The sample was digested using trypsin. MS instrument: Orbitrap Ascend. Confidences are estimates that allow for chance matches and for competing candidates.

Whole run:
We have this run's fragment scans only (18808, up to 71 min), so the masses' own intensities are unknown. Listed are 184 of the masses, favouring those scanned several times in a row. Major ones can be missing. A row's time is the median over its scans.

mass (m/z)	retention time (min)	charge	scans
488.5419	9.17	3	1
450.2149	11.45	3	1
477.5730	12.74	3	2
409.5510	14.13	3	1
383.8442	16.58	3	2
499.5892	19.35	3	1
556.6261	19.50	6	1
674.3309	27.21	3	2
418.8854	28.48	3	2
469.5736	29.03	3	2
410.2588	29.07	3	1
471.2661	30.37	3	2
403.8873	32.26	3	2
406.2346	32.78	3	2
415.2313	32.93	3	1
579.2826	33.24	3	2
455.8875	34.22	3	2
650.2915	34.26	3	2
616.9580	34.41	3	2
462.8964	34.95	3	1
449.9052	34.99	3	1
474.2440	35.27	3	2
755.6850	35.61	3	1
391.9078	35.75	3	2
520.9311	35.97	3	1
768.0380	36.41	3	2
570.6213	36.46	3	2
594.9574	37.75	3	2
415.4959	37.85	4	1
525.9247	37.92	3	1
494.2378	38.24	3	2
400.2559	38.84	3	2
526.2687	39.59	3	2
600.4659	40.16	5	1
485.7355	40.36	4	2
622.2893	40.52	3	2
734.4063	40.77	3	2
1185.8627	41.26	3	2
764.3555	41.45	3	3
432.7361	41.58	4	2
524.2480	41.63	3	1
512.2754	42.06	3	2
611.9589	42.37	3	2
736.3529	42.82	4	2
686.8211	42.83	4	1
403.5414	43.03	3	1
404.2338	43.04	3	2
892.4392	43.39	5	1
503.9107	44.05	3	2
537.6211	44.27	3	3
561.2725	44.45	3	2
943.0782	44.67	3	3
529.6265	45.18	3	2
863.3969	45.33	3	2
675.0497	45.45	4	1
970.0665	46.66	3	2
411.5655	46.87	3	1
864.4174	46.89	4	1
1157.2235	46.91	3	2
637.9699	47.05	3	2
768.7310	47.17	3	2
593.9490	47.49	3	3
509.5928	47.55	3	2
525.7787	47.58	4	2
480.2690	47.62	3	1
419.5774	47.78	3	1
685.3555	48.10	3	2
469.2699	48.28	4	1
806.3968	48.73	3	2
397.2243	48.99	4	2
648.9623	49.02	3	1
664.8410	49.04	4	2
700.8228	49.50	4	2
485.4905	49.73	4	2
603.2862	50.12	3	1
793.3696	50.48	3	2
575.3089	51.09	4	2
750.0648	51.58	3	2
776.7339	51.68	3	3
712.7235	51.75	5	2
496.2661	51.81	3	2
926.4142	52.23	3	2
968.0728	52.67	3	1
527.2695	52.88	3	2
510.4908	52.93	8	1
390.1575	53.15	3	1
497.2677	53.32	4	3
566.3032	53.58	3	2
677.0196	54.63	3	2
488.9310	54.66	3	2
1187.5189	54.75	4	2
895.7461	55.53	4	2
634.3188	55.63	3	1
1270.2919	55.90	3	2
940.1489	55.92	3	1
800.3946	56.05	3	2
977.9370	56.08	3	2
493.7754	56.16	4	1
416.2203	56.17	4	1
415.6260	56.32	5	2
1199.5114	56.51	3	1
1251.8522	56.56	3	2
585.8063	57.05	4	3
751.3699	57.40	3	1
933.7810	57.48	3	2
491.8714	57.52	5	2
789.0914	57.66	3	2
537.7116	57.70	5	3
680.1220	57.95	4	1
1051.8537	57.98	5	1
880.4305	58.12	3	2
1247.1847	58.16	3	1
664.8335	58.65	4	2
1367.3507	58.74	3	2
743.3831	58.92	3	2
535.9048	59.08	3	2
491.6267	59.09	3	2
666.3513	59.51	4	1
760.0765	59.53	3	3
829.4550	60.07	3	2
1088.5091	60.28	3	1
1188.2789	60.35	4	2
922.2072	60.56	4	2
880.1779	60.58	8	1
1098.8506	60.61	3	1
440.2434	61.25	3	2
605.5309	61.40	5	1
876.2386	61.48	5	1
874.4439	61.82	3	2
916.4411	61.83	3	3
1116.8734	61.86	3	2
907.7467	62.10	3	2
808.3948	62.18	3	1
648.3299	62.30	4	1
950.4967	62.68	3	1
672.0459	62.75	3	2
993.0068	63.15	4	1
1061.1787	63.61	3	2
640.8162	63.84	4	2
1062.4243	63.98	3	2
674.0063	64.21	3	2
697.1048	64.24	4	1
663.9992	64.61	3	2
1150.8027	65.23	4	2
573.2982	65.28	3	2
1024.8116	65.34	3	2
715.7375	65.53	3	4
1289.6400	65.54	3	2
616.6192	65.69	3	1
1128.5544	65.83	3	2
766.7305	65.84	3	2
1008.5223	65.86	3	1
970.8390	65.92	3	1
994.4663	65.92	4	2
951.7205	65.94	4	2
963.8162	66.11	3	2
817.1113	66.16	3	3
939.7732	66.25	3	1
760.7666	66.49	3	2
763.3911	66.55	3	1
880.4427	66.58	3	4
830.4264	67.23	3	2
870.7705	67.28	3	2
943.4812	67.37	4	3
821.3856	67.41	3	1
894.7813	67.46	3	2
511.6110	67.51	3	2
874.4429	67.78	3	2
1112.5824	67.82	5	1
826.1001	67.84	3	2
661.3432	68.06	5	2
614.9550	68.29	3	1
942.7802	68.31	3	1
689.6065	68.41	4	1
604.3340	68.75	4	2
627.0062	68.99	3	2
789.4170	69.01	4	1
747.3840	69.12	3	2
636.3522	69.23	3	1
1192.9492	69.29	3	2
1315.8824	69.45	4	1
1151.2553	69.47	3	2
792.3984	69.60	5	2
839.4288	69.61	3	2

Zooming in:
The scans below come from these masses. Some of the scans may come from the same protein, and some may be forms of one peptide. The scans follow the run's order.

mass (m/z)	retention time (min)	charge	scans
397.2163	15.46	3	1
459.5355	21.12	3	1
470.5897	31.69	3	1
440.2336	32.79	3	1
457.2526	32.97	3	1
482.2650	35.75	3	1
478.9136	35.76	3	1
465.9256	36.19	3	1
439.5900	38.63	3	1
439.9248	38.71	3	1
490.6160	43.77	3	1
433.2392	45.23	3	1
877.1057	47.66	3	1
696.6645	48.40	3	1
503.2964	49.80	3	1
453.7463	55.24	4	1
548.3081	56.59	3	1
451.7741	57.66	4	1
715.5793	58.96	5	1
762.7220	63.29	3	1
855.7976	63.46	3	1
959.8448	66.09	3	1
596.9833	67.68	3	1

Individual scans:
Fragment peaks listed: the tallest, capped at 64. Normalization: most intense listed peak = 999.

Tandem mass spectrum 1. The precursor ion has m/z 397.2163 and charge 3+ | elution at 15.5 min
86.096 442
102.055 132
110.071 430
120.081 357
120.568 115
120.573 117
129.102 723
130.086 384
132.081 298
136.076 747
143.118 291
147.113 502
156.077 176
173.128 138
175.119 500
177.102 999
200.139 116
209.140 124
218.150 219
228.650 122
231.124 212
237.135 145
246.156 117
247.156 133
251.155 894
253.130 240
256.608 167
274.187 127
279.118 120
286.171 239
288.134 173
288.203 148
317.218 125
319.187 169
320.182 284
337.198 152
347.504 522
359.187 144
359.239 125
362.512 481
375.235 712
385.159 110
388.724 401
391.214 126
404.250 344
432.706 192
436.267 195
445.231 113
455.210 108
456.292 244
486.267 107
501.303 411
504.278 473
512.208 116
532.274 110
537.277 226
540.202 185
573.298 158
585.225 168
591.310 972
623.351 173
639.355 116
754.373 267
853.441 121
Peak labels:
mz,ion
86.096,imm. L/I
102.055,imm. E
110.071,imm. H
136.076,imm. Y
175.119,y(1)+
200.139,b(2)+
288.203,y(2)+
319.187,b(3)-H2O+
337.198,b(3)+
375.235,y(3)+
391.214,prec-H2O+++
436.267,b(4)+
486.267,y(4)-H2O+
504.278,y(4)+
573.298,y(5)-H2O+
591.310,y(5)+
754.373,y(6)+
853.441,y(7)+
Sequence: AKHVYSESLR
Match confidence: high
Other candidates: none

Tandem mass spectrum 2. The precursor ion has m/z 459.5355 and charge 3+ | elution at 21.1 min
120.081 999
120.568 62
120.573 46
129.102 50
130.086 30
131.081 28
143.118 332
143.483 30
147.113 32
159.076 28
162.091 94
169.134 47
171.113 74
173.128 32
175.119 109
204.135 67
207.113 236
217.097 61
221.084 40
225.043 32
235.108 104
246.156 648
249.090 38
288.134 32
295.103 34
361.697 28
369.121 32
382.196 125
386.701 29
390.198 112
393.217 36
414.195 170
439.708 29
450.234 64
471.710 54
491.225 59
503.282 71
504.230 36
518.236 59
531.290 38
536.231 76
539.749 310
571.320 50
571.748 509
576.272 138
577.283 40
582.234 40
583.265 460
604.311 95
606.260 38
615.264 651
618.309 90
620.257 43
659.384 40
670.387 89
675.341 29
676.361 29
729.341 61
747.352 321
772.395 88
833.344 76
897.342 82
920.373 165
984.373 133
Peak labels:
mz,ion
120.081,imm. F
131.081,int. SA-CO
159.076,int. SA
175.119,y(1)+
207.113,a(2)+
217.097,b(2)-H2O+
235.108,b(2)+
246.156,y(2)+
288.134,b(3)-H2O+
382.196,y(6)-CH4SO++
414.195,y(6)++
439.708,y(7)-CH4SO++
471.710,y(7)++
504.230,y(8)-CH4SO++
536.231,y(8)++
539.749,y(9)-CH4SO++
571.748,y(9)++
582.234,int. DM(+15.99)RY
583.265,y(10)-CH4SO++
606.260,y(10)-H2O++
615.264,y(10)++
Sequence: FSAEDM(+15.99)RYDAR
Match confidence: high
Other candidates: none

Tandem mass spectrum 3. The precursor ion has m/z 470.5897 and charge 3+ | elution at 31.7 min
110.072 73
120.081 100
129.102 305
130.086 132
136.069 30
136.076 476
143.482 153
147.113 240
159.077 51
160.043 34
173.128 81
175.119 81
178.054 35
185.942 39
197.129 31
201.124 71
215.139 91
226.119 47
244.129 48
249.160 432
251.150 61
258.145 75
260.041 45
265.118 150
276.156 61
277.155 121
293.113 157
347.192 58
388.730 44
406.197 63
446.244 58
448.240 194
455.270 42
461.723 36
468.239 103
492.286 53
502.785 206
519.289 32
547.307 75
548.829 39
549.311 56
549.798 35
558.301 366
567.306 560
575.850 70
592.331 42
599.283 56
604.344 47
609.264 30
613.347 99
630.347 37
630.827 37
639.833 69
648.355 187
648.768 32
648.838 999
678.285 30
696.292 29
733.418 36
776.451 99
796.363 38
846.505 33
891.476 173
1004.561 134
Peak labels:
mz,ion
129.102,y(1)-H2O+
130.086,y(1)-NH3+
136.076,imm. Y
147.113,y(1)+
173.128,int. TV-CO
201.124,int. TV
244.129,int. DK
249.160,a(2)+
258.145,y(2)-H2O+
265.118,int. YE-CO
276.156,y(2)+
277.155,b(2)+
293.113,int. YE
347.192,y(3)+
388.730,y(7)++
406.197,b(3)+
446.244,y(8)++
448.240,y(4)+
502.785,y(9)++
547.307,y(5)+
558.301,y(10)-H2O++
567.306,y(10)++
630.347,y(6)-H2O+
639.833,y(11)-H2O++
648.355,y(6)+
648.838,y(11)++
776.451,y(7)+
891.476,y(8)+
1004.561,y(9)+
Sequence: IYELDKTVTAEK
Match confidence: high
Other candidates: none

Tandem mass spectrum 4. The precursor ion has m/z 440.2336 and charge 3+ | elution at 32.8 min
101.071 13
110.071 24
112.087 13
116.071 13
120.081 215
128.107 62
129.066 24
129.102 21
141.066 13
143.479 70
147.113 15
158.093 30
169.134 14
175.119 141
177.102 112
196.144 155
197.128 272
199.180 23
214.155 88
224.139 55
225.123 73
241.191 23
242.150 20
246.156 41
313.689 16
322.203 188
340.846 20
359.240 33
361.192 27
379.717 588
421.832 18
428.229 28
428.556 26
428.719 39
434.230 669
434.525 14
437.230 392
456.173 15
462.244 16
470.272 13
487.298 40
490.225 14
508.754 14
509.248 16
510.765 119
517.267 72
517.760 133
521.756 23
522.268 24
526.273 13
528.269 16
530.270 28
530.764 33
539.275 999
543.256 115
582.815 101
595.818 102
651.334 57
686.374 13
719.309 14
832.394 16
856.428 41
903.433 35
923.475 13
Peak labels:
mz,ion
101.071,a(1)+
112.087,imm. R-NH3
120.081,imm. F
158.093,y(1)-NH3+
175.119,y(1)+
214.155,a(2)+
224.139,b(2)-H2O+
225.123,b(2)-NH3+
242.150,b(2)+
246.156,y(2)+
313.689,y(5)-NH3++
322.203,y(5)++
340.846,y(8)+++
359.240,y(3)+
379.717,y(6)++
428.229,b(4)-H2O+
428.719,y(7)-NH3++
434.230,prec-H2O+++
437.230,y(7)++
470.272,y(4)-NH3+
487.298,y(4)+
510.765,y(8)++
528.269,b(9)-H2O++
530.270,y(9)-H2O++
530.764,y(9)-NH3++
539.275,y(9)++
543.256,b(5)-H2O+
595.818,y(10)++
832.394,b(7)+
856.428,y(7)-NH3+
Sequence: QLGFDDRQIAR
Match confidence: high
Other candidates: none

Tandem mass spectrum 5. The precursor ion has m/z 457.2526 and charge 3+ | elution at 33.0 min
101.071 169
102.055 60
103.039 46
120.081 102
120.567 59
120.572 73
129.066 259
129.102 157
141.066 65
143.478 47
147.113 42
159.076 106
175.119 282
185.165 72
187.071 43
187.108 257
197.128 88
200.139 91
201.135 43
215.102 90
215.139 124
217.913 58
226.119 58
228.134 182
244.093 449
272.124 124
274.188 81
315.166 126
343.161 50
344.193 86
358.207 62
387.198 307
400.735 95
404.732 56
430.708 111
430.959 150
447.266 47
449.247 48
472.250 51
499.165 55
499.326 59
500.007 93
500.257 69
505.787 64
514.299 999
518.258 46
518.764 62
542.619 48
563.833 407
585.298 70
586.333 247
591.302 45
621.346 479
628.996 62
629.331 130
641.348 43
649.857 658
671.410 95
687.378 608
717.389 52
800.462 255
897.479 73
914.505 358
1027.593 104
Peak labels:
mz,ion
101.071,a(2)+
129.066,b(2)+
175.119,y(1)+
187.108,int. DV-CO
197.128,int. LT-H2O
200.139,int. AK
215.102,int. DV
215.139,int. LT
228.134,int. LN
244.093,b(3)+
272.124,int. GDV
315.166,a(4)+
343.161,b(4)+
344.193,y(6)++
387.198,y(3)+
400.735,y(7)++
449.247,y(8)-NH3++
505.787,y(9)-NH3++
514.299,y(9)++
563.833,y(10)++
586.333,y(5)+
621.346,y(11)++
641.348,y(12)-NH3++
649.857,y(12)++
687.378,y(6)+
800.462,y(7)+
897.479,y(8)-NH3+
914.505,y(8)+
1027.593,y(9)+
Sequence: AGDVLNLTAKPDR
Match confidence: high
Other candidates: none

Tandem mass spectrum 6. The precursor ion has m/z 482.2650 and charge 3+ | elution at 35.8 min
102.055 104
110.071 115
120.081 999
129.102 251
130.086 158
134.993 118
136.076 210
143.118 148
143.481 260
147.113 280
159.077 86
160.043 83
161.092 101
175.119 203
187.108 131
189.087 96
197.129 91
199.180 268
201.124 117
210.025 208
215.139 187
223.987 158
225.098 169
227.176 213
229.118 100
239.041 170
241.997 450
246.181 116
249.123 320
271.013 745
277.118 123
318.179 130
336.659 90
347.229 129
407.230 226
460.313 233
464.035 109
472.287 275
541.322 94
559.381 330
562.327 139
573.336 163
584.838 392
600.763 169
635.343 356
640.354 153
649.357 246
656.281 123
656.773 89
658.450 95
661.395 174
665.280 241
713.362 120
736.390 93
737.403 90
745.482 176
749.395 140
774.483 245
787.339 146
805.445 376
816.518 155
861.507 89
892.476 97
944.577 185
Peak labels:
mz,ion
102.055,imm. E
110.071,imm. H
120.081,imm. F
129.102,y(1)-H2O+
130.086,y(1)-NH3+
147.113,y(1)+
246.181,y(2)+
249.123,a(2)+
277.118,b(2)+
347.229,y(3)+
460.313,y(4)+
541.322,y(10)++
559.381,y(5)+
584.838,y(11)++
640.354,y(12)-H2O++
649.357,y(12)++
658.450,y(6)+
745.482,y(7)+
787.339,b(7)+
816.518,y(8)+
944.577,y(9)+
Sequence: FESHQASVVLTVK
Match confidence: high
Other candidates: none

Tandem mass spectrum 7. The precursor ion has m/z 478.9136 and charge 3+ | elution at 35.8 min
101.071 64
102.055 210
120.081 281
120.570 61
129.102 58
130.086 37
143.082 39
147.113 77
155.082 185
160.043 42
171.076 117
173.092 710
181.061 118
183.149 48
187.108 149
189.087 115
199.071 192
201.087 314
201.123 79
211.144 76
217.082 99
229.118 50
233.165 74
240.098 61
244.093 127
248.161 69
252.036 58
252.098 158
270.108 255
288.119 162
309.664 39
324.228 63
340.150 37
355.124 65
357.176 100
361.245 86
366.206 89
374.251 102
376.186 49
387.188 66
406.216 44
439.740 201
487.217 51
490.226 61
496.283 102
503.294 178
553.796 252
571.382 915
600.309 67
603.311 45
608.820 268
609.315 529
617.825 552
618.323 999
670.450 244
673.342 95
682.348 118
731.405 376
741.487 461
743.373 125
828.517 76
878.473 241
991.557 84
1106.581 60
Peak labels: nothing assigned
Sequence: none found

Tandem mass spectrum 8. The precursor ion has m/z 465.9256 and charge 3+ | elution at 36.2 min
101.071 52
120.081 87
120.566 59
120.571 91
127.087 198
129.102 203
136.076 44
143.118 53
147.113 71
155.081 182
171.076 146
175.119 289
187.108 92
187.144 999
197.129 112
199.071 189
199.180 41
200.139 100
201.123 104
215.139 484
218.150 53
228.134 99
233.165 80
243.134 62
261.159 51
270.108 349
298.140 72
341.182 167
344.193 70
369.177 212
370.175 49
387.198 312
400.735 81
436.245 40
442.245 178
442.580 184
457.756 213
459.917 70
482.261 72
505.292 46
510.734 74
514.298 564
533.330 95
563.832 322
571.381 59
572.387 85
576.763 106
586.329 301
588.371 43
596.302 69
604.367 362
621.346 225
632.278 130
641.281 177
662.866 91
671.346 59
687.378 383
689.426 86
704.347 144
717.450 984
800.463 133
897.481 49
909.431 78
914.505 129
Compared with scan 5, this peptide measures about 26.02 Da heavier. Recurring here: that scan's y(6)+, y(6)++, y(7)+, y(7)++, y(8)+, y(9)++, y(10)++ and y(11)++. Moved by the same mass: scan 5's b(2)+ to 155.081, b(3)+ to 270.108, b(4)+ to 369.177.
Peak labels:
mz,ion
127.087,a(2)+
155.081,b(2)+
175.119,y(1)+
270.108,b(3)+
341.182,a(4)+
344.193,y(6)++
369.177,b(4)+
370.175,y(3)-NH3+
387.198,y(3)+
400.735,y(7)++
457.756,y(8)++
459.917,prec-H2O+++
482.261,b(5)+
505.292,b(10)++
514.298,y(9)++
563.832,y(10)++
586.329,y(5)+
596.302,b(6)+
621.346,y(11)++
687.378,y(6)+
800.463,y(7)+
897.481,y(8)-NH3+
914.505,y(8)+
Sequence: (+26.02)-AGDVLNLTAKPDR
Match confidence: medium
Other candidates: none

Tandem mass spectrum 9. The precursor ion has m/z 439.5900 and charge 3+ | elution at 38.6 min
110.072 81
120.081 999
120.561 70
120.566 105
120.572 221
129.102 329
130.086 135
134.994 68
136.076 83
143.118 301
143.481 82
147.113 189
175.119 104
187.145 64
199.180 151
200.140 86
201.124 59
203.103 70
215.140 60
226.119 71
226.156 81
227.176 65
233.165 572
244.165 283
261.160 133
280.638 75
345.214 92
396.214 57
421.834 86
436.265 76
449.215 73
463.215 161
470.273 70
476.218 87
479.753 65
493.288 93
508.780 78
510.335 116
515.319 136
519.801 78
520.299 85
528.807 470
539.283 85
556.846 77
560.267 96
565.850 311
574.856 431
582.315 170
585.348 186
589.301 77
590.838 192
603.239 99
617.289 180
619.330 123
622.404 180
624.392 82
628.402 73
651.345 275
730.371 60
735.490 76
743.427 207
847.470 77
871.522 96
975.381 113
Peak labels:
mz,ion
120.081,imm. F
129.102,y(1)-H2O+
130.086,y(1)-NH3+
147.113,y(1)+
187.145,int. LT-CO
215.140,int. LT
226.156,y(2)-H2O+
233.165,a(2)+
244.165,y(2)+
261.160,b(2)+
345.214,y(3)+
436.265,y(8)++
493.288,y(9)++
515.319,y(5)+
519.801,y(10)-H2O++
520.299,y(10)-H2O++ isotope
528.807,y(10)++
585.348,y(11)++
628.402,y(6)+
743.427,y(7)+
871.522,y(8)+
Sequence: FLANKDLGLTPK
Match confidence: high
Other candidates: none

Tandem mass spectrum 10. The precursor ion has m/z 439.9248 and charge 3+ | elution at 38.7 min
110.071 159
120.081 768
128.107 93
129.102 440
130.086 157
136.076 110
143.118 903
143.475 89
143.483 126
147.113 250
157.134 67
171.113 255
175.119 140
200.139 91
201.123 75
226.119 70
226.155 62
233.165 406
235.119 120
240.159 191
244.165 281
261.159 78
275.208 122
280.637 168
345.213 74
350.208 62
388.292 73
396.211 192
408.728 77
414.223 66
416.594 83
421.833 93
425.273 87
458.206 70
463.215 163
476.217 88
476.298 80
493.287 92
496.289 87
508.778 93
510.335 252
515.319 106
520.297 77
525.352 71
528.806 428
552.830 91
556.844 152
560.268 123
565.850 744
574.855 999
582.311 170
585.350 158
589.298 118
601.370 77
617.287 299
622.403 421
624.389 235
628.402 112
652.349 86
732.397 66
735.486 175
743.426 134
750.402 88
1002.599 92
Peak labels:
mz,ion
120.081,imm. F
129.102,y(1)-H2O+
130.086,y(1)-NH3+
147.113,y(1)+
226.155,y(2)-H2O+
233.165,a(2)+
244.165,y(2)+
261.159,b(2)+
345.213,y(3)+
493.287,y(9)++
515.319,y(5)+
520.297,y(10)-NH3++
528.806,y(10)++
585.350,y(11)++
628.402,y(6)+
743.426,y(7)+
Sequence: FLANKDLGLTPK picked at isotope +1
Match confidence: high
Other candidates: none

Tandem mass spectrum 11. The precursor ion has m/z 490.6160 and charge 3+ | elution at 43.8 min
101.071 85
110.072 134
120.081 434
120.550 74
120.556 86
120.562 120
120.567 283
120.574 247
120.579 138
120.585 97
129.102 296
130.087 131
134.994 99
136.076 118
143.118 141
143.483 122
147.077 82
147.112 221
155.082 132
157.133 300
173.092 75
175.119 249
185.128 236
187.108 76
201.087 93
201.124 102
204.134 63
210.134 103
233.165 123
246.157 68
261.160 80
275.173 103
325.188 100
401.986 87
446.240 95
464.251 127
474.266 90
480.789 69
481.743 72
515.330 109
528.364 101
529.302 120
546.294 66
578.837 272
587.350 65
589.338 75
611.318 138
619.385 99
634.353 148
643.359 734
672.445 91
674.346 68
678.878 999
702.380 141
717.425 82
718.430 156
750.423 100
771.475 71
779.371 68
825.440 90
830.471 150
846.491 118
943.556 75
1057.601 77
Peak labels:
mz,ion
129.102,y(1)-H2O+
130.087,y(1)-NH3+
147.112,y(1)+
157.133,a(2)+
185.128,b(2)+
474.266,y(4)+
529.302,y(9)++
578.837,y(10)++
587.350,y(5)+
634.353,y(11)-H2O++
643.359,y(11)++
678.878,y(12)++
702.380,y(6)+
830.471,y(7)+
943.556,y(8)+
1057.601,y(9)+
Sequence: LAEVNLKDLNNVK
Match confidence: high
Other candidates: none

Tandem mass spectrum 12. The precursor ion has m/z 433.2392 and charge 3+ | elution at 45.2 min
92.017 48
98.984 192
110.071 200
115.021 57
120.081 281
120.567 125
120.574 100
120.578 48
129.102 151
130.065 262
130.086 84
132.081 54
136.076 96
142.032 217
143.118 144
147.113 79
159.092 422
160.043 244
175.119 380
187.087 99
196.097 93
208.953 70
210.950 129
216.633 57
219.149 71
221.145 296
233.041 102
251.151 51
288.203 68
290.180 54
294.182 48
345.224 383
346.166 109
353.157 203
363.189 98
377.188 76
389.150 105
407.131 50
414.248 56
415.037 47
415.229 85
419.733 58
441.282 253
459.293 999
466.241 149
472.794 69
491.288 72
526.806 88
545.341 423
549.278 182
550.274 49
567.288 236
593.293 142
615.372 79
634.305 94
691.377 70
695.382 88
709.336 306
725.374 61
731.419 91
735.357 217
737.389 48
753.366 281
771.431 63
Peak labels:
mz,ion
110.071,imm. H
159.092,imm. W
175.119,y(1)+
216.633,y(4)++
288.203,y(2)+
345.224,y(3)+
353.157,b(3)+
377.188,b(6)++
414.248,y(4)-H2O+
415.229,y(4)-NH3+
466.241,b(4)+
545.341,y(5)+
549.278,b(5)-H2O+
567.288,b(5)+
725.374,a(6)+
731.419,y(6)+
735.357,b(6)-H2O+
753.366,b(6)+
Sequence: TNHITWLSGIR
Match confidence: high
Other candidates: none

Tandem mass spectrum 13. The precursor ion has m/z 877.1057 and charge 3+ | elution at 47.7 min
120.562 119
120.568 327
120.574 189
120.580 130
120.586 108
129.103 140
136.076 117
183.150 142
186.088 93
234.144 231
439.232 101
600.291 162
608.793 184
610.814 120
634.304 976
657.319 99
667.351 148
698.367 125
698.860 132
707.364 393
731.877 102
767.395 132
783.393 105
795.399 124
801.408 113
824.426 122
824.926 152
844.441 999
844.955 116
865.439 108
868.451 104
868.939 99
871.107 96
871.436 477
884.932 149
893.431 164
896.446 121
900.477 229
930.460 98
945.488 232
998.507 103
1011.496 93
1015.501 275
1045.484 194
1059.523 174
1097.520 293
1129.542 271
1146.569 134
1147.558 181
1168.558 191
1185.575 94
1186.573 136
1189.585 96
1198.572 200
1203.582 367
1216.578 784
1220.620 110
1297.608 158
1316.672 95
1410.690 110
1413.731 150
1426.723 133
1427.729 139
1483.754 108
Peak labels:
mz,ion
129.103,y(1)-H2O+
234.144,y(2)+
608.793,b(11)++
634.304,y(6)+
657.319,b(12)++
698.367,y(14)-H2O++
707.364,y(14)++
783.393,b(7)-H2O+
801.408,b(7)+
844.441,y(8)+
871.107,prec-H2O+++
871.436,prec-NH3+++
893.431,b(17)++
900.477,b(8)+
945.488,y(9)+
998.507,b(19)++
1015.501,b(9)+
1059.523,y(10)+
1129.542,b(10)+
1146.569,y(11)+
1185.575,y(12)-H2O+
1186.573,y(12)-H2O+ isotope
1189.585,b(23)-H2O++
1198.572,b(23)++
1203.582,y(12)+
1216.578,b(11)+
1316.672,y(13)+
1413.731,y(14)+
1426.723,b(13)+
1427.729,b(13)+ isotope
1483.754,b(14)+
Sequence: STLLRDDVDNSPLGSNTPLPSSESK
Match confidence: high
Other candidates: none
Probable co-eluting peptide: SKKYELDQEVIEASNTQEVTYR (3+), giving y(3)+ 439.232, y(6)+ 795.399, y(7)+ 896.446, y(9)+ 1097.520, y(10)+ 1168.558, b(10)+ 1220.620, y(11)+ 1297.608, y(12)+ 1410.690

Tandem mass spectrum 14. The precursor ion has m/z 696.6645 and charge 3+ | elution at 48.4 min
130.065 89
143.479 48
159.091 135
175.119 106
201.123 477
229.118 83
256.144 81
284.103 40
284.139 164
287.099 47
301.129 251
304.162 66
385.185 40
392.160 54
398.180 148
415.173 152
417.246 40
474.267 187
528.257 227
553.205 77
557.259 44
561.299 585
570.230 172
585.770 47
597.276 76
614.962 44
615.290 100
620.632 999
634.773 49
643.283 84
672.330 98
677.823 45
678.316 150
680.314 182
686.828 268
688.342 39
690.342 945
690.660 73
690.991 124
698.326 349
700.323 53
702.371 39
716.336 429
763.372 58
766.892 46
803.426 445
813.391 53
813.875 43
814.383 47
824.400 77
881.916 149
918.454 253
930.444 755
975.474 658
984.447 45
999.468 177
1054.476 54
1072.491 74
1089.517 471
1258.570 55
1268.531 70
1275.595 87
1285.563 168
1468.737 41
Peak labels:
mz,ion
159.091,imm. W
175.119,y(1)+
201.123,int. IS
229.118,int. DI
256.144,int. PW-CO
284.139,int. PW
287.099,int. NGD
301.129,b(2)+
304.162,y(2)+
385.185,int. TPW
398.180,int. PWN
415.173,b(3)+
417.246,y(3)+
474.267,y(4)+
528.257,b(4)+
557.259,b(9)++
561.299,y(5)+
570.230,int. PWNGD
585.770,b(10)++
597.276,b(5)-H2O+
615.290,b(5)+
634.773,b(11)-NH3++
643.283,b(11)++
672.330,y(6)-H2O+
677.823,y(12)-H2O++
678.316,y(12)-NH3++
686.828,y(12)++
688.342,a(6)+
690.342,y(6)+
690.660,prec-H2O+++
690.991,prec-NH3+++
698.326,b(6)-H2O+
716.336,b(6)+
803.426,y(7)+
813.391,b(7)+
918.454,y(8)+
975.474,y(9)+
999.468,b(8)+
1072.491,y(10)-NH3+
1089.517,y(10)+
1258.570,y(11)-NH3+
1268.531,b(11)-NH3+
1275.595,y(11)+
1285.563,b(11)+
Sequence: YHNISTPWNGDIESGIER
Match confidence: high
Other candidates: none

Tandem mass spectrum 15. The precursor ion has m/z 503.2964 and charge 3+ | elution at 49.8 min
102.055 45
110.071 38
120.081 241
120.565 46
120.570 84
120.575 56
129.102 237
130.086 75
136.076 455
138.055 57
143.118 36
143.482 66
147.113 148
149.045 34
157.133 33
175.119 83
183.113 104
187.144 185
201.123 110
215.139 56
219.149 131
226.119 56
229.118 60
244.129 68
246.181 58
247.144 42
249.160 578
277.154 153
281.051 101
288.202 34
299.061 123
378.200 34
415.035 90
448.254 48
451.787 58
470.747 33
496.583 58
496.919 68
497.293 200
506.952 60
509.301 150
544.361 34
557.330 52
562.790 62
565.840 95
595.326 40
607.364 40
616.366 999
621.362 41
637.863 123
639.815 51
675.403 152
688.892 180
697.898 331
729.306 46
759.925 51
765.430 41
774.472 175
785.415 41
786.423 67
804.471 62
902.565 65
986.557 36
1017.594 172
Peak labels:
mz,ion
129.102,y(1)-H2O+
130.086,y(1)-NH3+
136.076,imm. Y
147.113,y(1)+
183.113,int. VT-H2O
201.123,int. VT
215.139,y(4)-NH3++
229.118,int. ID
244.129,int. DK
246.181,y(2)+
249.160,a(2)+
277.154,b(2)+
378.200,b(3)+
451.787,y(8)++
497.293,prec-H2O+++
509.301,y(9)++
557.330,y(5)-NH3+
565.840,y(10)++
607.364,y(11)-H2O++
616.366,y(11)++
675.403,y(6)+
688.892,y(12)-H2O++
697.898,y(12)++
774.472,y(7)+
902.565,y(8)+
1017.594,y(9)+
Sequence: LYTIDKVTQSLVK
Match confidence: high
Other candidates: none

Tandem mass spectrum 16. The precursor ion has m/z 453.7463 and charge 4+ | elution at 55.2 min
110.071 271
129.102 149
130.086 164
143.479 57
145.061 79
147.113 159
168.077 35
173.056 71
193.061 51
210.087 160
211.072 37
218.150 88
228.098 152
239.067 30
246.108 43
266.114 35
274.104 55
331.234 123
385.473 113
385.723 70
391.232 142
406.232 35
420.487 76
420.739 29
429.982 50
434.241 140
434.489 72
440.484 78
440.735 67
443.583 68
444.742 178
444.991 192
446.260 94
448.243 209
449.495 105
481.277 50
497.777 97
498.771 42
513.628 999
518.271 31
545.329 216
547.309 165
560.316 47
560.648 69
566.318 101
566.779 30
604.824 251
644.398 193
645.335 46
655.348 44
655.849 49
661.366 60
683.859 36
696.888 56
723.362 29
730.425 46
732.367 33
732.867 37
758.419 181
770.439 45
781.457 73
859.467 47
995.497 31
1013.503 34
Peak labels:
mz,ion
110.071,imm. H
129.102,y(1)-H2O+
130.086,y(1)-NH3+
145.061,a(2)+
147.113,y(1)+
173.056,b(2)+
218.150,y(2)+
246.108,a(3)+
274.104,b(3)+
331.234,y(3)+
385.473,y(13)++++
385.723,y(13)++++ isotope
391.232,y(7)++
443.583,y(11)+++
446.260,y(4)+
449.495,prec-NH3++++
481.277,y(12)+++
513.628,y(13)+++
545.329,y(5)+
547.309,y(14)+++
566.318,y(15)+++
644.398,y(6)+
645.335,int. PIRDY
683.859,b(12)++
732.367,b(13)-H2O++
732.867,b(13)-H2O++ isotope
758.419,int. PIRDYI
781.457,y(7)+
1013.503,b(9)-H2O+
Sequence: DGTPIRDYIHVVDLAK
Match confidence: high
Other candidates: none

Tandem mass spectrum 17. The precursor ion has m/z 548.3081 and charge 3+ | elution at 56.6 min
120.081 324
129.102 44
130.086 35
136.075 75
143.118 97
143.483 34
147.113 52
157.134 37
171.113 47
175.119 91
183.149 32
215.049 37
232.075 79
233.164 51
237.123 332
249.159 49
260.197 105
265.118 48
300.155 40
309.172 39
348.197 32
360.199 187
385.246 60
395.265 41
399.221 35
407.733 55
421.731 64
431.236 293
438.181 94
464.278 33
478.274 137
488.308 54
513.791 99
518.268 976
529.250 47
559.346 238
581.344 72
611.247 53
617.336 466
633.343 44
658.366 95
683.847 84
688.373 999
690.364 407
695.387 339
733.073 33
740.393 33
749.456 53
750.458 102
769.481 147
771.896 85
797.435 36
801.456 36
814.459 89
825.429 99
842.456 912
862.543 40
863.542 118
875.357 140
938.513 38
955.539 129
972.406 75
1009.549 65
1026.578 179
Peak labels:
mz,ion
129.102,y(1)-H2O+
130.086,y(1)-NH3+
147.113,y(1)+
260.197,y(2)+
300.155,int. LAD
309.172,y(5)++
395.265,b(4)-H2O+
617.336,y(5)+
688.373,y(6)+
801.456,y(7)+
825.429,b(8)-NH3+
842.456,b(8)+
938.513,b(9)-NH3+
955.539,b(9)+
1009.549,b(10)-NH3+
1026.578,b(10)+
Sequence: SLIVESVNLADNQLK
Match confidence: very low
Other candidates: none

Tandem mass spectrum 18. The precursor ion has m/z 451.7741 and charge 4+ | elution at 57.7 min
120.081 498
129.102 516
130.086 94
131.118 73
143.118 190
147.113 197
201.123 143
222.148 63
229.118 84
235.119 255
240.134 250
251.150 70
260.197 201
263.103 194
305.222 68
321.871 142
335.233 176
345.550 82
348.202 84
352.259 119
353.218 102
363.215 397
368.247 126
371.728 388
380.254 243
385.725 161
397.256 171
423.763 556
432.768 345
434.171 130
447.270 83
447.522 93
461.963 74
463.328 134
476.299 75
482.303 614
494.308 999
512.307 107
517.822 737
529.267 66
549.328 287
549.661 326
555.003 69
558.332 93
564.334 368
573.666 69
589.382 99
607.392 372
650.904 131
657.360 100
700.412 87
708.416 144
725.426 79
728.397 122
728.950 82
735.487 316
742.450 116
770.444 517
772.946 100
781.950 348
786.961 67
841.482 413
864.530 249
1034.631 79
Peak labels:
mz,ion
129.102,y(1)-H2O+
130.086,y(1)-NH3+
147.113,y(1)+
260.197,y(2)+
345.550,y(9)+++
348.202,int. LPH
385.725,b(7)++
447.270,prec-H2O++++
447.522,prec-NH3++++
517.822,y(9)++
607.392,y(5)+
657.360,b(6)+
735.487,y(13)-H2O++
742.450,a(7)+
770.444,b(7)+
772.946,b(14)++
1034.631,y(9)+
Sequence: (+57.02)-SGDKVLILSNLPHILK
Match confidence: very low
Other candidates: SGDK(+57.02)VLILSNLPHILK (very low); SGD(+57.02)KVLILSNLPHILK (very low)

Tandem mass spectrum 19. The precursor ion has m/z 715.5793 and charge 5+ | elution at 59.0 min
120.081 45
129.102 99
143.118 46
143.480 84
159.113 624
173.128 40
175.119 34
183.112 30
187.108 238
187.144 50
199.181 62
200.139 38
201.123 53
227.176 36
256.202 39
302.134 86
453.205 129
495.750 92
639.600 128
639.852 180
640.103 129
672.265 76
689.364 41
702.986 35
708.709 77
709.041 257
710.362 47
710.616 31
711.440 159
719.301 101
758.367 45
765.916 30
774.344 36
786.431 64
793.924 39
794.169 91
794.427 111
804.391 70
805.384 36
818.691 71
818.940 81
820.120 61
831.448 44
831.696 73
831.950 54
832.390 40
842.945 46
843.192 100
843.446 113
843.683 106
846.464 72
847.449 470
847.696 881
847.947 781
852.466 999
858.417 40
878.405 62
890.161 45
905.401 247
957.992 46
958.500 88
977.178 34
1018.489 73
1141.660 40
Peak labels:
mz,ion
120.081,imm. F
129.102,y(1)-H2O+
159.113,a(2)+
187.108,b(2)+
302.134,b(3)+
453.205,b(8)++
711.440,y(7)+
758.367,b(7)+
786.431,y(22)+++
820.120,y(23)+++
852.466,y(24)+++
890.161,y(25)+++
905.401,b(8)+
977.178,y(27)+++
1018.489,b(9)+
1141.660,y(11)+
Sequence: SVDVDKNM(+15.99)IPTGNIVDREIATFNSTKPTVLGPK picked at isotope +1
Match confidence: fairly high
Other candidates: none

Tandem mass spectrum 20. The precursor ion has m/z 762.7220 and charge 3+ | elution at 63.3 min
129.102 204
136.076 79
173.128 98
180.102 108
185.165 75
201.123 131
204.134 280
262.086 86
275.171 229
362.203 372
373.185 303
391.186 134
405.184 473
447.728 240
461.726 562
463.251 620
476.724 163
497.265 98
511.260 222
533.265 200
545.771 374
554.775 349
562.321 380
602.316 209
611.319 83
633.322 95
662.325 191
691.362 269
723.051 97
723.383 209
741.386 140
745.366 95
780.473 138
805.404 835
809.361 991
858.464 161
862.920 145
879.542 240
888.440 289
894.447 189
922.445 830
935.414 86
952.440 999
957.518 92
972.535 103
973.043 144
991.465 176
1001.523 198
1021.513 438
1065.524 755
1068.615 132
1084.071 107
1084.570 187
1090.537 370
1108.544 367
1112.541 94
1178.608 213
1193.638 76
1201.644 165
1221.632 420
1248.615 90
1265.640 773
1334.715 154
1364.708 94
Peak labels: nothing assigned
Sequence: unassigned

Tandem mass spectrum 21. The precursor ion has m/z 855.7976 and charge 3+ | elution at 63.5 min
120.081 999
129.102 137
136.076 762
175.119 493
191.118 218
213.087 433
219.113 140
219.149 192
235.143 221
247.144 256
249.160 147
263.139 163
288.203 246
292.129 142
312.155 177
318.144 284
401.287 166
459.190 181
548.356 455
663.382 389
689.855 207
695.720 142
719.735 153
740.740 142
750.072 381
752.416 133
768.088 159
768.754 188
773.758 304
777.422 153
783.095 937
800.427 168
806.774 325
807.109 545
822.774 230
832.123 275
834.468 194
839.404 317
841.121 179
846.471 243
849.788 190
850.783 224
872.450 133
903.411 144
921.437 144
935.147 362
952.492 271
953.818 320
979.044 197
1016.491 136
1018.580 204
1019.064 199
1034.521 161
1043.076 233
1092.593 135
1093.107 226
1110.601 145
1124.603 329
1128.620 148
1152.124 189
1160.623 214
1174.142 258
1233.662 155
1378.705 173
Peak labels:
mz,ion
120.081,imm. F
136.076,imm. Y
175.119,y(1)+
288.203,y(2)+
401.287,y(3)+
663.382,y(5)+
834.468,b(18)-H2O++
849.788,prec-NH3+++
1174.142,y(22)-H2O++
Sequence: GAAWGIAGLVKGYGISALSEFDIIR picked at isotope +1
Match confidence: very low
Other candidates: FAVRKSAC(+57.02)QTLLQTVTAHGHALR (very low)

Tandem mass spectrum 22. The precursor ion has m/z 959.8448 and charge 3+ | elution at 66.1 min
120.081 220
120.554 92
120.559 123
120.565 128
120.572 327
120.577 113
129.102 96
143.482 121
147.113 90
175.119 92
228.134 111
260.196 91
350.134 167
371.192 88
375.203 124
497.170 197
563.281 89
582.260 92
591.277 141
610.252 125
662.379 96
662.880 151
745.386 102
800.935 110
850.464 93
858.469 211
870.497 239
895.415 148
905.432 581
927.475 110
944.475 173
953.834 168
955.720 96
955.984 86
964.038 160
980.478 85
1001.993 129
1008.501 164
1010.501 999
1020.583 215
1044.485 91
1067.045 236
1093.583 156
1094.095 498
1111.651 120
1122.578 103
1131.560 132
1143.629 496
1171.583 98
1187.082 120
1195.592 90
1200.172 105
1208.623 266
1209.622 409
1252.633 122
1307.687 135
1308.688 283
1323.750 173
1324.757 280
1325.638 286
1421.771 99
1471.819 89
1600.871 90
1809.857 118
Peak labels:
mz,ion
120.081,imm. F
129.102,y(1)-H2O+
147.113,y(1)+
260.196,y(2)+
563.281,a(5)+
591.277,b(5)+
662.379,y(12)++
662.880,y(12)++ isotope
870.497,y(8)+
953.834,prec-NH3+++
964.038,y(17)++
1020.583,y(18)++
1094.095,y(19)++
1111.651,y(10)+
1143.629,y(20)++
1200.172,y(21)++
1323.750,y(12)+
1324.757,y(12)+ isotope
Sequence: FSENLVM(+15.99)LN(+0.98)LVEFPDIKPGDLVELK picked at isotope +1
Match confidence: medium
Other candidates: FSENLVM(+15.99)LNLVEFPDIKPGDLVELK picked at isotope +2 (very low)

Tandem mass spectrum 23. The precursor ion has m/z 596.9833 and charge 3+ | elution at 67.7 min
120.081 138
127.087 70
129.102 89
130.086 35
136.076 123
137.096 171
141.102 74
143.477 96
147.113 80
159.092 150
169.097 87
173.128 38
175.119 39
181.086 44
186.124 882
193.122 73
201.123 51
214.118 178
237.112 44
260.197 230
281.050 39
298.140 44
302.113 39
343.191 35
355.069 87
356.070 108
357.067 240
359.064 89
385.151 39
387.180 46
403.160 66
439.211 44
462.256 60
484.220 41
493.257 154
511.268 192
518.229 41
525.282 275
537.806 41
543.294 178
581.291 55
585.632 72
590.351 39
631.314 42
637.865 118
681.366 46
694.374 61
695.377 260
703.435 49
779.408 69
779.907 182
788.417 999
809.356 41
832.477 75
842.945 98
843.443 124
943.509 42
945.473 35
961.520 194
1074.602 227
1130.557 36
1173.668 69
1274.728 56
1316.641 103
Peak labels:
mz,ion
129.102,y(1)-H2O+
130.086,y(1)-NH3+
147.113,y(1)+
159.092,imm. W
173.128,int. TV-CO
186.124,a(2)+
201.123,int. TV
214.118,b(2)+
260.197,y(2)+
302.113,int. WD
385.151,int. WDT-H2O
403.160,int. WDT
462.256,y(4)+
537.806,y(9)++
590.351,y(5)+
637.865,y(11)++
695.377,y(12)++
703.435,y(6)+
779.408,y(13)-H2O++
779.907,y(13)-NH3++
788.417,y(13)++
832.477,y(7)+
943.509,y(8)-H2O+
961.520,y(8)+
1074.602,y(9)+
1173.668,y(10)+
1274.728,y(11)+
Sequence: NVWDTVIEELKSDLK
Match confidence: high
Other candidates: none

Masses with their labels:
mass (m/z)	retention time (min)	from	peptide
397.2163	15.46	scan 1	AKHVYSESLR
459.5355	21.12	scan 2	FSAEDM(+15.99)RYDAR
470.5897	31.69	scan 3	IYELDKTVTAEK
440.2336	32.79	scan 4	QLGFDDRQIAR
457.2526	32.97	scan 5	AGDVLNLTAKPDR
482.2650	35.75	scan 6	FESHQASVVLTVK
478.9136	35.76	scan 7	unknown
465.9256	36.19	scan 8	(+26.02)-AGDVLNLTAKPDR (uncertain)
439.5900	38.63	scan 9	FLANKDLGLTPK
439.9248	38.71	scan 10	FLANKDLGLTPK picked at isotope +1
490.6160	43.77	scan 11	LAEVNLKDLNNVK
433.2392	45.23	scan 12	TNHITWLSGIR
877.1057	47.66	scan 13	STLLRDDVDNSPLGSNTPLPSSESK
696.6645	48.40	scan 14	YHNISTPWNGDIESGIER
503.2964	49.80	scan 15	LYTIDKVTQSLVK
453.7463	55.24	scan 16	DGTPIRDYIHVVDLAK
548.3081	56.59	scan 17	SLIVESVNLADNQLK (only a guess)
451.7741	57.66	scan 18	(+57.02)-SGDKVLILSNLPHILK (only a guess)
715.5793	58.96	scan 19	SVDVDKNM(+15.99)IPTGNIVDREIATFNSTKPTVLGPK picked at isotope +1
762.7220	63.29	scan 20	unknown
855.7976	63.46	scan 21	GAAWGIAGLVKGYGISALSEFDIIR picked at isotope +1 (only a guess)
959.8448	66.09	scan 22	FSENLVM(+15.99)LN(+0.98)LVEFPDIKPGDLVELK picked at isotope +1 (uncertain)
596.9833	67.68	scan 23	NVWDTVIEELKSDLK